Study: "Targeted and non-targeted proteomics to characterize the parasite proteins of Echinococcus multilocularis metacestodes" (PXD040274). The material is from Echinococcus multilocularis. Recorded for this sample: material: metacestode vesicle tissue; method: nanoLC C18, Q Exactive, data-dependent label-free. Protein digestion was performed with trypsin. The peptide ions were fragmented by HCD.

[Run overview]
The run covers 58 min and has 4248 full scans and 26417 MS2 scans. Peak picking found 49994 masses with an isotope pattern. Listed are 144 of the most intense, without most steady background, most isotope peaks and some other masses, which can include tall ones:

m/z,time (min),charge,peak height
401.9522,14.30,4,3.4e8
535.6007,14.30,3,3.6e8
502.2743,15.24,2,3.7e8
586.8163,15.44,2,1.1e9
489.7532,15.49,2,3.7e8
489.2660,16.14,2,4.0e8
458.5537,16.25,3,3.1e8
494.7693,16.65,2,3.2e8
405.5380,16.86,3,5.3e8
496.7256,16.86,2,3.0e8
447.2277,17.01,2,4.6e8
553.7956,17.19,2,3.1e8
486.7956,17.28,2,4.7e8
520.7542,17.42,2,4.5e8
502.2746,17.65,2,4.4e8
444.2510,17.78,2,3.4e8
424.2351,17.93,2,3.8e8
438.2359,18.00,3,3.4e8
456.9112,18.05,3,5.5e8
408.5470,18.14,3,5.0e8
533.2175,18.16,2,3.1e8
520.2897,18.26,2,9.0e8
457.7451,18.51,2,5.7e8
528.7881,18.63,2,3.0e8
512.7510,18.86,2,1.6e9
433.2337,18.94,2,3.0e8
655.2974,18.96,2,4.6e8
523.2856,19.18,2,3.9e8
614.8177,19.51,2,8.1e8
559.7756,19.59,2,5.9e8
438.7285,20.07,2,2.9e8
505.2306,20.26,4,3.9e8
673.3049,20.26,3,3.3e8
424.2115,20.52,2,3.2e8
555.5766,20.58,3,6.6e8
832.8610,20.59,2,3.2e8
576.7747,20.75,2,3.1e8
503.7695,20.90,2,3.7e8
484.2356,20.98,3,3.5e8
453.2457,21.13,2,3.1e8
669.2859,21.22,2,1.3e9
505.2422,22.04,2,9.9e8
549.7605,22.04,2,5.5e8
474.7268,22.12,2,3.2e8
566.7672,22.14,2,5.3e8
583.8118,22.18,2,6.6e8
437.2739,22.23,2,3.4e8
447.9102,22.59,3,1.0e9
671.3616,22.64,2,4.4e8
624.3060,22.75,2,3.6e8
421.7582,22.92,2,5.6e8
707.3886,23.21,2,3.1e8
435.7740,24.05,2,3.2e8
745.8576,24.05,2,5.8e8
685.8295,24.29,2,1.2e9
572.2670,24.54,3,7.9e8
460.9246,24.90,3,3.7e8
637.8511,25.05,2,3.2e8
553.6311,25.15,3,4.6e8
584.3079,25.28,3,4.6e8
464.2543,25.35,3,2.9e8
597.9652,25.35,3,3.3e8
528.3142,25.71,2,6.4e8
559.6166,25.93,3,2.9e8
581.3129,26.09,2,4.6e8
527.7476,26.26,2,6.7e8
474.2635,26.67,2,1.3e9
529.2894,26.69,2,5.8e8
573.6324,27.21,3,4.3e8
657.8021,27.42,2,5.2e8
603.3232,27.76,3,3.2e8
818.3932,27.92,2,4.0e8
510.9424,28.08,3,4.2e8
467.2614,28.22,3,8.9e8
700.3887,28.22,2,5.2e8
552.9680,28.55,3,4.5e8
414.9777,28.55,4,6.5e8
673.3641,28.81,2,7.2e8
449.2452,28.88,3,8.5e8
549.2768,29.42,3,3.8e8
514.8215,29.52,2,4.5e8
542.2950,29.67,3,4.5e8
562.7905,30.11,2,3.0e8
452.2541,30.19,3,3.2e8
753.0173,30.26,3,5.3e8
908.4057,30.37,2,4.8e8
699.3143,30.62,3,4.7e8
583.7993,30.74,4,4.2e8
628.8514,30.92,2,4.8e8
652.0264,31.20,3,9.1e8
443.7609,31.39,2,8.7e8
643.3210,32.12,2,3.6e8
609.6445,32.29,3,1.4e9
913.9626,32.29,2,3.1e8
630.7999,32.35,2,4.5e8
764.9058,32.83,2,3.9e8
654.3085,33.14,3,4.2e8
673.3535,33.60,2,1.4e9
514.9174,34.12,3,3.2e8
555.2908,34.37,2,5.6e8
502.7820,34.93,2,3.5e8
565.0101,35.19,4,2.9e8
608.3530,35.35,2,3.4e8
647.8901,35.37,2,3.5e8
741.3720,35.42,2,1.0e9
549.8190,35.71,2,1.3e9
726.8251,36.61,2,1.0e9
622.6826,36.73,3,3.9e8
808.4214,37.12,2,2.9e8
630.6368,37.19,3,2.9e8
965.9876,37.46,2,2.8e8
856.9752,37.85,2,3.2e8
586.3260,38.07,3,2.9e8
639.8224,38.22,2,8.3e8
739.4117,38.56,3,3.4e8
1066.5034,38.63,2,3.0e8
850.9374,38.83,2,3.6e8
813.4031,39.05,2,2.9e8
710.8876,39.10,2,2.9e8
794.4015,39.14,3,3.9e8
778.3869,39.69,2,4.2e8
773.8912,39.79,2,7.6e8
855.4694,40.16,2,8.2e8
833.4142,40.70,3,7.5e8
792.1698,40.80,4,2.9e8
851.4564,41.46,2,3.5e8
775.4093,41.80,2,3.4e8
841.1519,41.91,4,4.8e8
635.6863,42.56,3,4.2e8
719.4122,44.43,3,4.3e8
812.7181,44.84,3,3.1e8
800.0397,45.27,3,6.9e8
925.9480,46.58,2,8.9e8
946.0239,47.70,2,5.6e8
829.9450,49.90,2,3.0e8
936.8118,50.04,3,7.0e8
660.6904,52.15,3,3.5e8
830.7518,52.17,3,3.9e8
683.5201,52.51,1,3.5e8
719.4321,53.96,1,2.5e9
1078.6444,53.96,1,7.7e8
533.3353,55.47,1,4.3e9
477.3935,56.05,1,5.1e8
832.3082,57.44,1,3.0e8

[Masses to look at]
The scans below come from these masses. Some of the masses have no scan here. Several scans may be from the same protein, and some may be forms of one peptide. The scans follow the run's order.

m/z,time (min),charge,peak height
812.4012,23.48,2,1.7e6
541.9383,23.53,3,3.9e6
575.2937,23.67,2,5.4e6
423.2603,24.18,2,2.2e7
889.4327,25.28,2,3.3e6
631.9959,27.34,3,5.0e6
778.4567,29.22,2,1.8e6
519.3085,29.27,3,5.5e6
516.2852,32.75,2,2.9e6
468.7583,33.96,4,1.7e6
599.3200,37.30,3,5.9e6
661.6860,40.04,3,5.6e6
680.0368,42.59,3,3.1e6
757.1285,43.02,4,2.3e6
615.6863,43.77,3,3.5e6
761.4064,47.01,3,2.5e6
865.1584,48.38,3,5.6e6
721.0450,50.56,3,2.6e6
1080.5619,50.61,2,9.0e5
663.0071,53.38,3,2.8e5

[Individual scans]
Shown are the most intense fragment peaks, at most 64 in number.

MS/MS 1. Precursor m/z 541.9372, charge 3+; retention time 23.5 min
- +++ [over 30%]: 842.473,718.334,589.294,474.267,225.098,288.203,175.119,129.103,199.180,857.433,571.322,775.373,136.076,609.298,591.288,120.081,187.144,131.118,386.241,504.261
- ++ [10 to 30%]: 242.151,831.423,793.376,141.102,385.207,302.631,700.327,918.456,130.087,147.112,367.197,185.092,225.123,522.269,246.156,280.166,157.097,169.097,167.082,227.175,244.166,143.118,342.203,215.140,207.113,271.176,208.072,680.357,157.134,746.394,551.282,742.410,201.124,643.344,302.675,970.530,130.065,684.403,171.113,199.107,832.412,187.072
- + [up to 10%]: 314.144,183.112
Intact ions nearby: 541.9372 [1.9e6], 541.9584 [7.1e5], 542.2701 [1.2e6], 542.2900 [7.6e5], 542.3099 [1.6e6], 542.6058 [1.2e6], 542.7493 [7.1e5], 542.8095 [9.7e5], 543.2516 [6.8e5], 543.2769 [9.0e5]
Labelled peaks:
  175.119 y1 +R
  288.203 y2 +I
  474.267 y4 +GE
  589.294 y5 +D
  718.334 y6 +E
  831.423 y7 +L
  918.456 y8 +S
  225.098 b2 +SH
  522.269 b5 +PTV
  609.298 b6 +S
  793.376 b8 +PS
  271.176 y2-NH3
  700.327 y6-H2O
  504.261 b5-H2O
  591.288 b6-H2O
  775.373 b8-H2O
  157.097 SP-CO internal
  167.082 SP-H2O internal
  171.113 PT-CO internal
  183.112 TV-H2O internal
  185.092 SP internal
  187.072 GE internal
  199.107 PT internal
  201.124 TV internal
  385.207 PTVS internal
Putative peptide: SHPTVSPSLEDGEIR
Probability correct: 0.99
Likely also present: LLDVEQPAAK [z=2] - y1 147.112, b2 227.175, b3 342.203, y4 386.241, y6 643.344, y7 742.410, y8 857.433

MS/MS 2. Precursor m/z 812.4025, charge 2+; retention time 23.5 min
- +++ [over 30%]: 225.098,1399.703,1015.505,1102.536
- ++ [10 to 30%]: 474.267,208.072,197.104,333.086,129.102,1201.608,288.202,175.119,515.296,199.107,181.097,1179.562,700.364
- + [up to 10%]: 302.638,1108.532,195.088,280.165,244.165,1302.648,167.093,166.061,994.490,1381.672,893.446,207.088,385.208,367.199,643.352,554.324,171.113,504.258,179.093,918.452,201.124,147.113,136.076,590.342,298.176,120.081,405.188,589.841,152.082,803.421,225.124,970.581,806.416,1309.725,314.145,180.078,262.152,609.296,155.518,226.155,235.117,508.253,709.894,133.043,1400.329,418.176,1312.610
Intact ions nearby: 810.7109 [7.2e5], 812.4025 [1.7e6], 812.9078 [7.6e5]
The same neutral mass as scan 1, in a different charge state and at about the same time. Recurring here: scan 1's b2, b6, y1, y2, y4 and y8.
Labelled peaks:
  175.119 y1 +R
  288.202 y2 +I
  474.267 y4 +GE
  918.452 y8
  1015.505 y9 +P
  508.253 y9++
  1102.536 y10 +S
  1201.608 y11 +V
  1302.648 y12 +T
  1399.703 y13 +P
  700.364 y13++
  225.098 b2 +SH
  609.296 b6
  207.088 b2-H2O
  405.188 b4-H2O
  504.258 b5-H2O
  197.104 a2
  171.113 PT-CO internal
  181.097 PT-H2O internal
  199.107 PT internal
  201.124 TV internal
  235.117 HP internal
  280.165 PTV-H2O internal
  298.176 PTV internal
  385.208 PTVS internal
Putative peptide: SHPTVSPSLEDGEIR
Probability correct: 0.99

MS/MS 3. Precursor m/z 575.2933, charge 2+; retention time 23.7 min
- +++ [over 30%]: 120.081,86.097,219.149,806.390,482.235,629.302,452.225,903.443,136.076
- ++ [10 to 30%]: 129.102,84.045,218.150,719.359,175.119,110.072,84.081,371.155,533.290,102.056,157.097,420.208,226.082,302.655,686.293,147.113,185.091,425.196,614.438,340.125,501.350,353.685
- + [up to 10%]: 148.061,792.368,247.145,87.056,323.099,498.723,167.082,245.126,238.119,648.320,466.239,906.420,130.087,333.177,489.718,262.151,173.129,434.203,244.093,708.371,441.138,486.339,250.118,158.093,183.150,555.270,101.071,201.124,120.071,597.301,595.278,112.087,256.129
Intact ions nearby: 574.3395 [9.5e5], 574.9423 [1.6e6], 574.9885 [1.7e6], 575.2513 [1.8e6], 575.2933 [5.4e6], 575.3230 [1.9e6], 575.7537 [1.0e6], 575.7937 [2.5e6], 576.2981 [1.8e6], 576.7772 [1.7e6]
Labelled peaks:
  147.113 y1 +K
  218.150 y2 +A
  333.177 y3 +D
  420.208 y4 +S
  533.290 y5 +I
  648.320 y6 +D
  719.359 y7 +A
  806.390 y8 +S
  903.443 y9 +P
  452.225 y9++
  247.145 b2 +FV
  129.102 y1-H2O
  130.087 y1-NH3
  201.124 y2-NH3
  219.149 a2
  157.097 PS-CO internal
  167.082 PS-H2O internal
  185.091 PS internal
  238.119 PSA-H2O internal
  256.129 PSA internal
  371.155 PSAD internal
  84.081 immonium K-NH3
  86.097 immonium L/I
  120.081 immonium F
Putative peptide: FVPSADISDAK
Probability correct: 0.99

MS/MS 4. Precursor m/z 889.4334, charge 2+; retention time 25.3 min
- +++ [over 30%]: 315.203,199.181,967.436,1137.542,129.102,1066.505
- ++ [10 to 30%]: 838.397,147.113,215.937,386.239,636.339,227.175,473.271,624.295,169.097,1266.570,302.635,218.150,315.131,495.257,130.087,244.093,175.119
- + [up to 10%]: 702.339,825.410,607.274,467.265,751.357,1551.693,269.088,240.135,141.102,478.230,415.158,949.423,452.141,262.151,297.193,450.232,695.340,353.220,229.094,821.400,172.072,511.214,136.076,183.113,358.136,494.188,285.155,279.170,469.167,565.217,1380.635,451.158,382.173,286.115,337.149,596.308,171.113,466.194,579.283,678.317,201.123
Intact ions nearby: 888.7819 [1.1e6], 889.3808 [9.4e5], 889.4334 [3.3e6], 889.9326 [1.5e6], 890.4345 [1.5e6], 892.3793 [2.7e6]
Labelled peaks:
  147.113 y1 +K
  218.150 y2 +A
  315.203 y3 +P
  386.239 y4 +A
  473.271 y5 +S
  636.339 y6 +Y
  751.357 y7 +D
  838.397 y8 +S
  967.436 y9 +E
  1066.505 y10 +V
  1137.542 y11 +A
  1380.635 y13 +NE
  1551.693 y15 +GN
  227.175 b2 +LL
  129.102 y1-H2O
  130.087 y1-NH3
  201.123 y2-NH3
  297.193 y3-H2O
  949.423 y9-H2O
  495.257 b5-NH3
  624.295 b6-NH3
  695.340 b7-NH3
  199.181 a2
  141.102 AP-CO internal
  169.097 AP internal
  171.113 LG internal
  172.072 GN internal
  229.094 NN internal
  240.135 APA internal
  244.093 NE internal
  285.155 LGN internal
  286.115 GNN internal
  315.131 NEA internal
  358.136 NNE internal
  415.158 GNNE internal
  136.076 immonium Y
Putative peptide: LLGNNEAVESDYSAPAK
Probability correct: 0.99

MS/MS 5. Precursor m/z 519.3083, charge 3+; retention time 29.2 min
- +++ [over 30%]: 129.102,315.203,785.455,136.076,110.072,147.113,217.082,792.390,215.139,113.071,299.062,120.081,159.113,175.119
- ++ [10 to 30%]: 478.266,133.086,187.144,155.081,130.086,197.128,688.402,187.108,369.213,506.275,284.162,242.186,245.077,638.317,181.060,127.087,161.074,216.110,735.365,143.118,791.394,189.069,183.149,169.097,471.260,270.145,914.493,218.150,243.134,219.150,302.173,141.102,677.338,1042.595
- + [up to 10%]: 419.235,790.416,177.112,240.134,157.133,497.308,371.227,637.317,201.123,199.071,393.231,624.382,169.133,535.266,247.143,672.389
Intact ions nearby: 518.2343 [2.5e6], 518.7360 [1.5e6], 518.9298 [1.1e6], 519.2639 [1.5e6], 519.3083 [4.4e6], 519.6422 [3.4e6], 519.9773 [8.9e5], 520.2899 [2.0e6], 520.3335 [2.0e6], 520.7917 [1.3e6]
Labelled peaks:
  147.113 y1 +K
  218.150 y2 +A
  315.203 y3 +P
  478.266 y4 +Y
  688.402 y6 +PI
  785.455 y7 +P
  393.231 y7++
  914.493 y8 +E
  1042.595 y9 +K
  187.108 b2 +VS
  129.102 y1-H2O
  130.086 y1-NH3
  201.123 y2-NH3
  169.097 b2-H2O
  270.145 b3-H2O
  159.113 a2
  284.162 STI-H2O internal
  302.173 STI internal
  371.227 LKE internal
  471.260 PPIY internal
  136.076 immonium Y
Putative peptide: VSTILKEPPIYPAK
Probability correct: 0.99

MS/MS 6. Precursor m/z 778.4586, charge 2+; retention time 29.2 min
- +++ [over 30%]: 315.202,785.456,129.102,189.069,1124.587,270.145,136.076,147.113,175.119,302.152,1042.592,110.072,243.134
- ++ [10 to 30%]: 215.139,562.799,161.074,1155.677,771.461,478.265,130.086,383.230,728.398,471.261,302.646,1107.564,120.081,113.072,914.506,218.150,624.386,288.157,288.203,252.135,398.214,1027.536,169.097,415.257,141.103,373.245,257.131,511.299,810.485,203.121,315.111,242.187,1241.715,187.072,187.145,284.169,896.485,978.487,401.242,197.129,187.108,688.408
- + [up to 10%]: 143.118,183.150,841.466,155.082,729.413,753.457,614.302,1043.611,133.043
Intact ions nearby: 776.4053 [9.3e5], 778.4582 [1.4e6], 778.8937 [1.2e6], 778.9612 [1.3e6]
Same neutral mass as scan 5, in a different charge state and at about the same time. Recurring here: scan 5's y1, y2, y3, y4, y6, y7, y8 and y9.
Labelled peaks:
  147.113 y1 +K
  218.150 y2 +A
  315.202 y3 +P
  478.265 y4 +Y
  688.408 y6 +PI
  785.456 y7 +P
  914.506 y8 +E
  1042.592 y9 +K
  1155.677 y10 +L
  187.108 b2 +VS
  288.157 b3 +T
  401.242 b4 +I
  771.461 b7 +LKE
  1241.715 b11
  129.102 y1-H2O
  130.086 y1-NH3
  896.485 y8-H2O
  169.097 b2-H2O
  270.145 b3-H2O
  383.230 b4-H2O
  753.457 b7-H2O
  373.245 a4
  187.145 TI-CO internal
  197.129 TI-H2O internal
  215.139 TI internal
  242.187 LK internal
  415.257 STIL internal
  471.261 PPIY internal
  136.076 immonium Y
Putative peptide: VSTILKEPPIYPAK
Probability correct: 0.99

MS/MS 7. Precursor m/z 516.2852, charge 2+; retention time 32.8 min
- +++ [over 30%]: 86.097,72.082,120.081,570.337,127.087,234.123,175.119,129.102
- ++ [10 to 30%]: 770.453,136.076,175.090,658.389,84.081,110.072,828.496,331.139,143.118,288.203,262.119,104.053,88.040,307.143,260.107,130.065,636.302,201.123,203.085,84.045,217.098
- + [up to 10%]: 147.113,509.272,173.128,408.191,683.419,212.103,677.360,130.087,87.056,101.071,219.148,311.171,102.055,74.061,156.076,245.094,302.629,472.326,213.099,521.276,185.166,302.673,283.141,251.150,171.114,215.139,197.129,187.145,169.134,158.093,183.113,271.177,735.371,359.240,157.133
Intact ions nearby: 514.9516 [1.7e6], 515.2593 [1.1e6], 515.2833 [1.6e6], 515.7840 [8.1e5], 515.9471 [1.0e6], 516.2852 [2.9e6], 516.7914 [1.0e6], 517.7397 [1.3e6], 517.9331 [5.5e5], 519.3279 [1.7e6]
Labelled peaks:
  175.119 y1 +R
  288.203 y2 +L
  359.240 y3 +A
  570.337 y5 +PN
  683.419 y6 +L
  770.453 y7 +S
  262.119 b2 +NF
  158.093 y1-NH3
  271.177 y2-NH3
  245.094 b2-NH3
  331.139 b3-H2O
  87.056 a1
  234.123 a2
  283.141 PNA internal
  86.097 immonium L/I
  120.081 immonium F
Putative peptide: NFSLPNALR
Probability correct: 0.99

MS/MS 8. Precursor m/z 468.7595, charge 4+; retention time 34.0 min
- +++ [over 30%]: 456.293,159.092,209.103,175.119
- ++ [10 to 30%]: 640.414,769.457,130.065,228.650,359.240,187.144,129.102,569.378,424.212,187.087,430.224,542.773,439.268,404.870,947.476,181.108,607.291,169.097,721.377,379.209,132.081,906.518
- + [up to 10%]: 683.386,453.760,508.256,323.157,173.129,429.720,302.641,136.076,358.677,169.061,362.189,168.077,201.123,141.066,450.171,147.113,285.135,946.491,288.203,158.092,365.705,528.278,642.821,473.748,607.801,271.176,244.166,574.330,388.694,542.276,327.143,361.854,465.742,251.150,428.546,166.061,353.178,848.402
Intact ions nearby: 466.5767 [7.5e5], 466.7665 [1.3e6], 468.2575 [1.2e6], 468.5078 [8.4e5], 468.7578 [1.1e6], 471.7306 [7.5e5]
Labelled peaks: none made
Putative peptide: none found

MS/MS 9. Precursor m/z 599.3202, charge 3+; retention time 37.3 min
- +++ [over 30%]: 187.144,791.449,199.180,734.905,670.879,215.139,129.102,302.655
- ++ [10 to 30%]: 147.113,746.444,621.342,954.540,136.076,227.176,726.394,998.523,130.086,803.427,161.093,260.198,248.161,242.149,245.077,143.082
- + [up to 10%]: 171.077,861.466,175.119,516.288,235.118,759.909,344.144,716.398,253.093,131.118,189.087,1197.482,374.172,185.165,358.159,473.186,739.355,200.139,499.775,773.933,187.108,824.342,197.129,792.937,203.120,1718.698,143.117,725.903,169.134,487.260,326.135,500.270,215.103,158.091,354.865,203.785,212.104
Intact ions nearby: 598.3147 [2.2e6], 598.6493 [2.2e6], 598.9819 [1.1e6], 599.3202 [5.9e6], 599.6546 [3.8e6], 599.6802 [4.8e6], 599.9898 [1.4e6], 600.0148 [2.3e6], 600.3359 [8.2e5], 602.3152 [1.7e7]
Labelled peaks:
  147.113 y1 +K
  260.198 y2 +L
  187.144 y3++ +I
  746.444 y6 +PEF
  861.466 y7 +D
  998.523 y8 +H
  499.775 y8++
  227.176 b2 +LL
  129.102 y1-H2O
  130.086 y1-NH3
  199.180 a2
  326.135 EDV-H2O internal
  344.144 EDV internal
  358.159 LED internal
  374.172 PEF internal
  473.186 EDVE internal
Putative peptide: LLEDVEVHDPEFILK
Probability correct: 0.99

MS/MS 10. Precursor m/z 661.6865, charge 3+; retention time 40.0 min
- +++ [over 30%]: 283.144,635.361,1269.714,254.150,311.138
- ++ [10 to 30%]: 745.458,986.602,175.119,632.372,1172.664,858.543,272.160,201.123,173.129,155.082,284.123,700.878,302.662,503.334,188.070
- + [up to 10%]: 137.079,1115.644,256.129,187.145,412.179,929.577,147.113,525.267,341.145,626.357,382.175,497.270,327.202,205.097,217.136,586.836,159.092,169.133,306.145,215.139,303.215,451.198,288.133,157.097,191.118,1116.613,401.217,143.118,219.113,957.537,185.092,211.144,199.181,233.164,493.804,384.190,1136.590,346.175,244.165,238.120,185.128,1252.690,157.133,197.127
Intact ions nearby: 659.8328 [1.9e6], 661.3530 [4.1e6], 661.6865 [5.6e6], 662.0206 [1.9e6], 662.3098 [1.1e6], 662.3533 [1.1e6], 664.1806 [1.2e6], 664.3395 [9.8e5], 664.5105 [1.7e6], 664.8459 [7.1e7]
Labelled peaks:
  175.119 y1 +R
  303.215 y2 +K
  503.334 y4 +TV
  632.372 y5 +E
  745.458 y6 +L
  858.543 y7 +L
  929.577 y8 +A
  986.602 y9 +G
  493.804 y9++
  1115.644 y10 +E
  1172.664 y11 +G
  586.836 y11++
  1269.714 y12 +P
  635.361 y12++
  700.878 y13++ +M
  311.138 b2 +YF
  382.175 b3 +A
  1252.690 y12-NH3
  626.357 y12-H2O++
  451.198 b4-H2O
  283.144 a2
  155.082 PG internal
  157.133 AL-CO internal
  173.129 SL-CO internal
  185.128 AL internal
  191.118 FA-CO internal
  201.123 SL internal
  219.113 FA internal
  254.150 ASL-H2O internal
  272.160 ASL internal
  284.123 PGE internal
  288.133 FAS-H2O internal
  306.145 FAS internal
  341.145 PGEG internal
  525.267 PGEGAL internal
Putative peptide: YFASLMPGEGALLETVKR with an M+1 precursor
Probability correct: 0.99

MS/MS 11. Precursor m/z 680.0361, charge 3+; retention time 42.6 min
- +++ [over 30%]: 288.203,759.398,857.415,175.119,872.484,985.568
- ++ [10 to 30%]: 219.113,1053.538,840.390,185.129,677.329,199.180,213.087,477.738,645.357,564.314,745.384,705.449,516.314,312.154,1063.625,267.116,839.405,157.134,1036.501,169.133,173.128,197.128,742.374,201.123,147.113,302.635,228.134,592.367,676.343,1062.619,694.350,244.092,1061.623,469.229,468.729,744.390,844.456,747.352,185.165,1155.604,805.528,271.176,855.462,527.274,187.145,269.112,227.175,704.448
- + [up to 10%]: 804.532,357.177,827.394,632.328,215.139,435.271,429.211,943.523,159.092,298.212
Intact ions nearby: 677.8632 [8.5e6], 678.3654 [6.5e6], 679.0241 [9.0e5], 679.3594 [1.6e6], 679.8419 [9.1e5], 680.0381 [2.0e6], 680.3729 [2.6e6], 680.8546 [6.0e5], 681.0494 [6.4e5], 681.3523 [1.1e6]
Labelled peaks:
  175.119 y1 +R
  288.203 y2 +L
  516.314 y4 +ID
  645.357 y5 +E
  759.398 y6 +N
  872.484 y7 +L
  985.568 y8 +L
  855.462 y14++
  694.350 b6
  857.415 b7 +Y
  429.211 b7++
  477.738 b8++ +P
  1053.538 b9 +V
  527.274 b9++
  271.176 y2-NH3
  742.374 y6-NH3
  312.154 b3-NH3
  676.343 b6-H2O
  677.329 b6-NH3
  839.405 b7-H2O
  840.390 b7-NH3
  468.729 b8-H2O++
  469.229 b8-NH3++
  1036.501 b9-NH3
  169.133 PV-CO internal
  173.128 LS-CO internal
  197.128 PV internal
  199.180 LL-CO internal
  201.123 LS internal
  227.175 LL internal
  228.134 LN internal
  244.092 NE internal
  357.177 LNE internal
Putative peptide: QLSHLDYPVLLNEIDLR
Probability correct: 0.99

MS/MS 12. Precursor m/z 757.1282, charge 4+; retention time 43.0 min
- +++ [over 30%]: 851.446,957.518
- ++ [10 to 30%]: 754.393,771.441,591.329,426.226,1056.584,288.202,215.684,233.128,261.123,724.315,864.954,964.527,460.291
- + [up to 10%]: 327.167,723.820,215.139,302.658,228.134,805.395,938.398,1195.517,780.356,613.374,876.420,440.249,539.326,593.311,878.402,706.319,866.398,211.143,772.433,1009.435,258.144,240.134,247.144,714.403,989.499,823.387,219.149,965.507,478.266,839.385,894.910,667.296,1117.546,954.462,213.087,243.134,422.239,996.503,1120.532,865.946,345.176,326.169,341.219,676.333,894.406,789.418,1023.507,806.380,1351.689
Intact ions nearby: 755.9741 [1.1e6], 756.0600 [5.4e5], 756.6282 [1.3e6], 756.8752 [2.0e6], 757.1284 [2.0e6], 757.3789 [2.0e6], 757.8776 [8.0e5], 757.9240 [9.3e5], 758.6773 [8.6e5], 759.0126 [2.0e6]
Labelled peaks:
  288.202 y2 +LR
  460.291 y4 +AT
  591.329 y5 +M
  754.393 y6 +Y
  851.446 y7 +P
  426.226 y7++
  964.527 y8 +L
  1351.689 y12
  823.387 b7
  938.398 b8 +D
  1009.435 b9 +A
  1195.517 b10 +W
  723.820 b12++ +HN
  780.356 b13++ +L
  894.406 b15++ +ID
  211.143 LP internal
  215.139 TL internal
  228.134 NL internal
  233.128 PY-CO internal
  261.123 PY internal
  341.219 NLI internal
  724.315 b12++ 13C
  894.910 b15++ 13C
Putative peptide: TPMHDQLDAWHNLIDSGKLPYMATLR with an M+2 precursor
Probability correct: 0.99

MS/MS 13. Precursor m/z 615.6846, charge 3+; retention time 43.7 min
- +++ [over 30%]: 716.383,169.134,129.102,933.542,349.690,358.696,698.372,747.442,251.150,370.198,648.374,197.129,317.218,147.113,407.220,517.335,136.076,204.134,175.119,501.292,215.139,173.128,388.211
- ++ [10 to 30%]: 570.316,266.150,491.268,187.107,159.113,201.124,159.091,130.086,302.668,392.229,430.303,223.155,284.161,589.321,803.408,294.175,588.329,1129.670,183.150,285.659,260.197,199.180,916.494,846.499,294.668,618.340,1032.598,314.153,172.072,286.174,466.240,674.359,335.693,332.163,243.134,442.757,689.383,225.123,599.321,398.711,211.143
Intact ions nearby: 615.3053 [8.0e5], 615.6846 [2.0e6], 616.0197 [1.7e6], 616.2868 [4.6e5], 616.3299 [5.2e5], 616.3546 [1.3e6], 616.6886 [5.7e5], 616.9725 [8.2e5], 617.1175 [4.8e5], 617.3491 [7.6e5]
Labelled peaks:
  147.113 y1 +K
  204.134 y2 +G
  317.218 y3 +L
  159.113 y3++
  430.303 y4 +L
  517.335 y5 +S
  648.374 y6 +M
  747.442 y7 +V
  933.542 y9 +SV
  1129.670 y11 +PV
  251.150 b2 +HL
  388.211 b3 +H
  501.292 b4 +I
  588.329 b5 +S
  294.668 b5++
  716.383 b6 +Q
  358.696 b6++
  407.220 b7++ +P
  129.102 y1-H2O
  130.086 y1-NH3
  187.107 y2-NH3
  370.198 b3-H2O
  570.316 b5-H2O
  285.659 b5-H2O++
  698.372 b6-H2O
  349.690 b6-H2O++
  398.711 b7-NH3++
  491.268 b9-H2O++
  223.155 a2
  169.134 PV-CO internal
  173.128 IS-CO internal
  197.129 PV internal
  201.124 IS internal
  266.150 PVS-H2O internal
  284.161 PVS internal
  286.174 VSV internal
  314.153 MSL-H2O internal
  332.163 MSL internal
  466.240 HISQ internal
Putative peptide: HLHISQPVSVVMSLLGK
Probability correct: 0.99

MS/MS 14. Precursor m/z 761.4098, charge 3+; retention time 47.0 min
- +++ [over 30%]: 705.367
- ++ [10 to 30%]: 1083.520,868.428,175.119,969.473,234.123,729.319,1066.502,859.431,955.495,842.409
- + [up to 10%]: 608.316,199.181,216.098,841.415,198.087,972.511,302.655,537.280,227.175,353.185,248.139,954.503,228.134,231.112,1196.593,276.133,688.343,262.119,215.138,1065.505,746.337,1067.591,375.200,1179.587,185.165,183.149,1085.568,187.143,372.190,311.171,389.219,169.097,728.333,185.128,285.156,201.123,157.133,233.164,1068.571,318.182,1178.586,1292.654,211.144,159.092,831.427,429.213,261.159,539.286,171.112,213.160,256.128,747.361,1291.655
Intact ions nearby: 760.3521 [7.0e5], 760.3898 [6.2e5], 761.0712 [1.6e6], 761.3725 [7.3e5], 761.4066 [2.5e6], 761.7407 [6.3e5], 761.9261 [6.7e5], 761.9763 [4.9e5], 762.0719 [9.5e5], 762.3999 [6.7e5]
Labelled peaks:
  175.119 y1 +R
  537.280 y5
  608.316 y6 +A
  705.367 y7 +P
  353.185 y7++
  868.428 y8 +Y
  969.473 y9 +T
  1083.520 y10 +N
  1196.593 y11 +L
  276.133 b2 +QF
  389.219 b3 +L
  746.337 b7
  859.431 b8 +L
  972.511 b9 +I
  688.343 y7-NH3
  1065.505 y10-H2O
  1066.502 y10-NH3
  1178.586 y11-H2O
  1179.587 y11-NH3
  1291.655 y12-H2O
  1292.654 y12-NH3
  372.190 b3-NH3
  429.213 b4-NH3
  728.333 b7-H2O
  729.319 b7-NH3
  841.415 b8-H2O
  842.409 b8-NH3
  954.503 b9-H2O
  955.495 b9-NH3
  1067.591 b10-H2O
  1068.571 b10-NH3
  248.139 a2
  169.097 PA internal
  171.112 LG internal
  198.087 NT-H2O internal
  199.181 LI-CO internal
  216.098 NT internal
  227.175 LI internal
  228.134 LN internal
  233.164 FL-CO internal
  256.128 PAS internal
  261.159 FL internal
  285.156 NGL internal
  318.182 FLG internal
Putative peptide: QFLGENGLILLNTYPASFAGR with an M+1 precursor
Probability correct: 0.90

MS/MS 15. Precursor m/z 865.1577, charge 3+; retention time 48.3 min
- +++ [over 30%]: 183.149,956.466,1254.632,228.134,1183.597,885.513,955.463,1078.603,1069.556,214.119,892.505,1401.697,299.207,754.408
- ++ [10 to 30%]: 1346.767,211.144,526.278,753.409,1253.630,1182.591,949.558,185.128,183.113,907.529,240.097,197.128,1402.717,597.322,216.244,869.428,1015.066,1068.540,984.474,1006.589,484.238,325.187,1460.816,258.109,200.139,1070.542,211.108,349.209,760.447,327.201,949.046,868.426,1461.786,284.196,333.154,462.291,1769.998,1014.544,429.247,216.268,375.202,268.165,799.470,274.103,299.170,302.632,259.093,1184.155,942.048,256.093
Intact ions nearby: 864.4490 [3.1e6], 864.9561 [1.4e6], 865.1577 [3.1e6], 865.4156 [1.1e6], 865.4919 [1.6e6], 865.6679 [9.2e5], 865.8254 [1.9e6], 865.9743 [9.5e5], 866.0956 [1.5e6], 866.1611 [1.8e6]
Labelled peaks:
  349.209 y3 +TTK
  462.291 y4 +L
  760.447 y7 +GQI
  907.529 y8 +F
  1006.589 y9 +V
  1346.767 y12 +PDK
  1460.816 y13 +N
  1769.998 y16 +PVI
  885.513 y16++
  942.048 y17++ +L
  1078.603 y20++ +GSE
  228.134 b2 +LN
  325.187 b3 +P
  211.108 b2-NH3
  200.139 a2
  256.093 GSE-H2O internal
  268.165 PIG internal
  274.103 GSE internal
  299.170 GQI internal
  333.154 FGQ internal
  484.238 PIGSE internal
  597.322 PIGSEL internal
Putative peptide: LNPIGSELPVINPDKVFGQILTTK
Probability correct: 0.99
Likely also present: VGGLFANLSDNLGFFR [z=2] - b3 214.119, b4 327.201, y4 526.278, y6 753.409, y7 868.426, y8 955.463, y10 1182.591, y11 1253.630

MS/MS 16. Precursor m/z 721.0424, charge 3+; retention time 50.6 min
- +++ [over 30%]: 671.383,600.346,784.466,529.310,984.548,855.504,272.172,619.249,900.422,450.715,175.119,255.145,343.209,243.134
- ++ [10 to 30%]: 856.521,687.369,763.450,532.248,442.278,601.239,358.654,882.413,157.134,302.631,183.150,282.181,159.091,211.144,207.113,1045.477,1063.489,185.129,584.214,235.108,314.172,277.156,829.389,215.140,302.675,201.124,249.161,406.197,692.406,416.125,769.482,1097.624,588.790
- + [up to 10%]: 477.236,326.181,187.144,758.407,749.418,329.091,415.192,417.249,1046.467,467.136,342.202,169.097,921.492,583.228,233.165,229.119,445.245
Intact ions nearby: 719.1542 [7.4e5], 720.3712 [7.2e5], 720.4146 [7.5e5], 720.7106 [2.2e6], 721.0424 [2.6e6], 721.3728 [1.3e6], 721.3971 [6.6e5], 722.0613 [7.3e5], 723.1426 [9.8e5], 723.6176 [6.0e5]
Labelled peaks:
  175.119 y1 +R
  272.172 y2 +P
  343.209 y3 +A
  442.278 y4 +V
  529.310 y5 +S
  600.346 y6 +A
  671.383 y7 +A
  784.466 y8 +I
  855.504 y9 +A
  984.548 y10 +E
  1097.624 y11 +L
  619.249 b6
  829.389 b8 +PI
  900.422 b9 +A
  1063.489 b10 +Y
  255.145 y2-NH3
  326.181 y3-NH3
  329.091 b3-NH3
  416.125 b4-NH3
  601.239 b6-H2O
  882.413 b9-H2O
  1045.477 b10-H2O
  1046.467 b10-NH3
  157.134 IA-CO internal
  169.097 AP internal
  183.150 PI-CO internal
  185.129 IA internal
  207.113 AY-CO internal
  211.144 PI internal
  215.140 LE-CO internal
  235.108 AY internal
  243.134 LE internal
  249.161 YL-CO internal
  277.156 YL internal
  282.181 PIA internal
  314.172 LEA internal
  406.197 YLE internal
  445.245 PIAY internal
  477.236 AYLE internal
  687.369 PIAYLE internal
Putative peptide: QC[Carbamidomethyl]GSSVPIAYLEAIAASVAPR with an M+1 precursor
Probability correct: 0.99

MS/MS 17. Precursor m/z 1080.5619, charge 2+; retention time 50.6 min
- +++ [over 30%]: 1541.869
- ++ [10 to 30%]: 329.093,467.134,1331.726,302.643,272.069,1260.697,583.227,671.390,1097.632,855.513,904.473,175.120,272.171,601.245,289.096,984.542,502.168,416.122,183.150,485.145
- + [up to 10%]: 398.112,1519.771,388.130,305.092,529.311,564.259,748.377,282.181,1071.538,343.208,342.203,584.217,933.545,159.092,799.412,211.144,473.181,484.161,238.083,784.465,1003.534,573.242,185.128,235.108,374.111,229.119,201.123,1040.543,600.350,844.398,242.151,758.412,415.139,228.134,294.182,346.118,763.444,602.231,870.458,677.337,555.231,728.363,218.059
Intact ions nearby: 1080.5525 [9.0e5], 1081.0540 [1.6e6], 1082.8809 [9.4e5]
Labelled peaks:
  175.120 y1 +R
  272.171 y2 +P
  343.208 y3 +A
  529.311 y5 +SV
  600.350 y6 +A
  671.390 y7 +A
  784.465 y8 +I
  855.513 y9 +A
  984.542 y10 +E
  1097.632 y11 +L
  1260.697 y12 +Y
  1331.726 y13 +A
  1541.869 y15 +PI
  289.096 b2 +QC[Carbamidomethyl]
  346.118 b3 +G
  272.069 b2-NH3
  329.093 b3-NH3
  415.139 b4-H2O
  416.122 b4-NH3
  502.168 b5-H2O
  601.245 b6-H2O
  602.231 b6-NH3
  1071.538 p-H2O++
  183.150 PI-CO internal
  185.128 IA internal
  211.144 PI internal
  218.059 C[Carbamidomethyl]G internal
  235.108 AY internal
  282.181 PIA internal
  305.092 C[Carbamidomethyl]GS internal
Putative peptide: QC[Carbamidomethyl]GSSVPIAYLEAIAASVAPR
Probability correct: 0.99

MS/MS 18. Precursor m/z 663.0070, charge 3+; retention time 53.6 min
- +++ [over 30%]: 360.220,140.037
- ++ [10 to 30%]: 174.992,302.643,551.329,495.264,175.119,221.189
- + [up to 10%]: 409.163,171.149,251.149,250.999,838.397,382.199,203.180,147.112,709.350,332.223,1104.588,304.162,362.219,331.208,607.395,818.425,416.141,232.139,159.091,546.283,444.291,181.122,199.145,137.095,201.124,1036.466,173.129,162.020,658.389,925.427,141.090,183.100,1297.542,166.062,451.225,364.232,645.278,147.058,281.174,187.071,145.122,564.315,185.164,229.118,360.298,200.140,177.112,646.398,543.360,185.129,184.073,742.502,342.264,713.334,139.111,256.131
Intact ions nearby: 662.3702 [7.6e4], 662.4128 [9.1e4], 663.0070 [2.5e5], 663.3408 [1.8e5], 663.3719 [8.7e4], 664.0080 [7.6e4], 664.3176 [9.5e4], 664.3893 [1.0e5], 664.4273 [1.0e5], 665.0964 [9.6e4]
Labelled peaks: none made
Putative peptide: no reliable match

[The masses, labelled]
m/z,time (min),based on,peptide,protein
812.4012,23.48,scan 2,SHPTVSPSLEDGEIR,Telomerase protein component 1 (A0A068YDL3)
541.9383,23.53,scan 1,SHPTVSPSLEDGEIR,Telomerase protein component 1 (A0A068YDL3)
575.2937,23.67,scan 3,FVPSADISDAK,Telomerase protein component 1 (A0A068YDL3)
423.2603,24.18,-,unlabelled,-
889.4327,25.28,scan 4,LLGNNEAVESDYSAPAK,Telomerase protein component 1 (A0A068YDL3)
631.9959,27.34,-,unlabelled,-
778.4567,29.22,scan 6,VSTILKEPPIYPAK,Telomerase protein component 1 (A0A068YDL3)
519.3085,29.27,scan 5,VSTILKEPPIYPAK,Telomerase protein component 1 (A0A068YDL3)
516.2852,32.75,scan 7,NFSLPNALR,Telomerase protein component 1 (A0A068YDL3)
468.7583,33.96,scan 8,unlabelled,-
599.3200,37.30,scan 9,LLEDVEVHDPEFILK,Telomerase protein component 1 (A0A068YDL3)
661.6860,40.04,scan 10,YFASLMPGEGALLETVKR with an M+1 precursor,Telomerase protein component 1 (A0A068YDL3)
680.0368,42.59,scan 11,QLSHLDYPVLLNEIDLR,Telomerase protein component 1 (A0A068YDL3)
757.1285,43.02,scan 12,TPMHDQLDAWHNLIDSGKLPYMATLR with an M+2 precursor,Telomerase protein component 1 (A0A068YDL3)
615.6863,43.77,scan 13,HLHISQPVSVVMSLLGK,Telomerase protein component 1 (A0A068YDL3)
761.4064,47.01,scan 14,QFLGENGLILLNTYPASFAGR with an M+1 precursor,Telomerase protein component 1 (A0A068YDL3)
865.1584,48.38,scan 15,LNPIGSELPVINPDKVFGQILTTK,Telomerase protein component 1 (A0A068YDL3)
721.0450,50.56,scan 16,QC[Carbamidomethyl]GSSVPIAYLEAIAASVAPR with an M+1 precursor,Telomerase protein component 1 (A0A068YDL3)
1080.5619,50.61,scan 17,QC[Carbamidomethyl]GSSVPIAYLEAIAASVAPR,Telomerase protein component 1 (A0A068YDL3)
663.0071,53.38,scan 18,unlabelled,-

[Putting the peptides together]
- Scans 1, 2, 3, 4, 5, 6, 7, 9, 10, 11, 12, 13, 14, 15, 16 and 17: 13 peptides of Telomerase protein component 1 (EmuJ_001036600, A0A068YDL3). These scans cover residues 34-50, 105-115, 144-158, 219-227, 277-293, 335-360, 524-579, 725-741, 862-882 and 913-948 of its 2777 residues.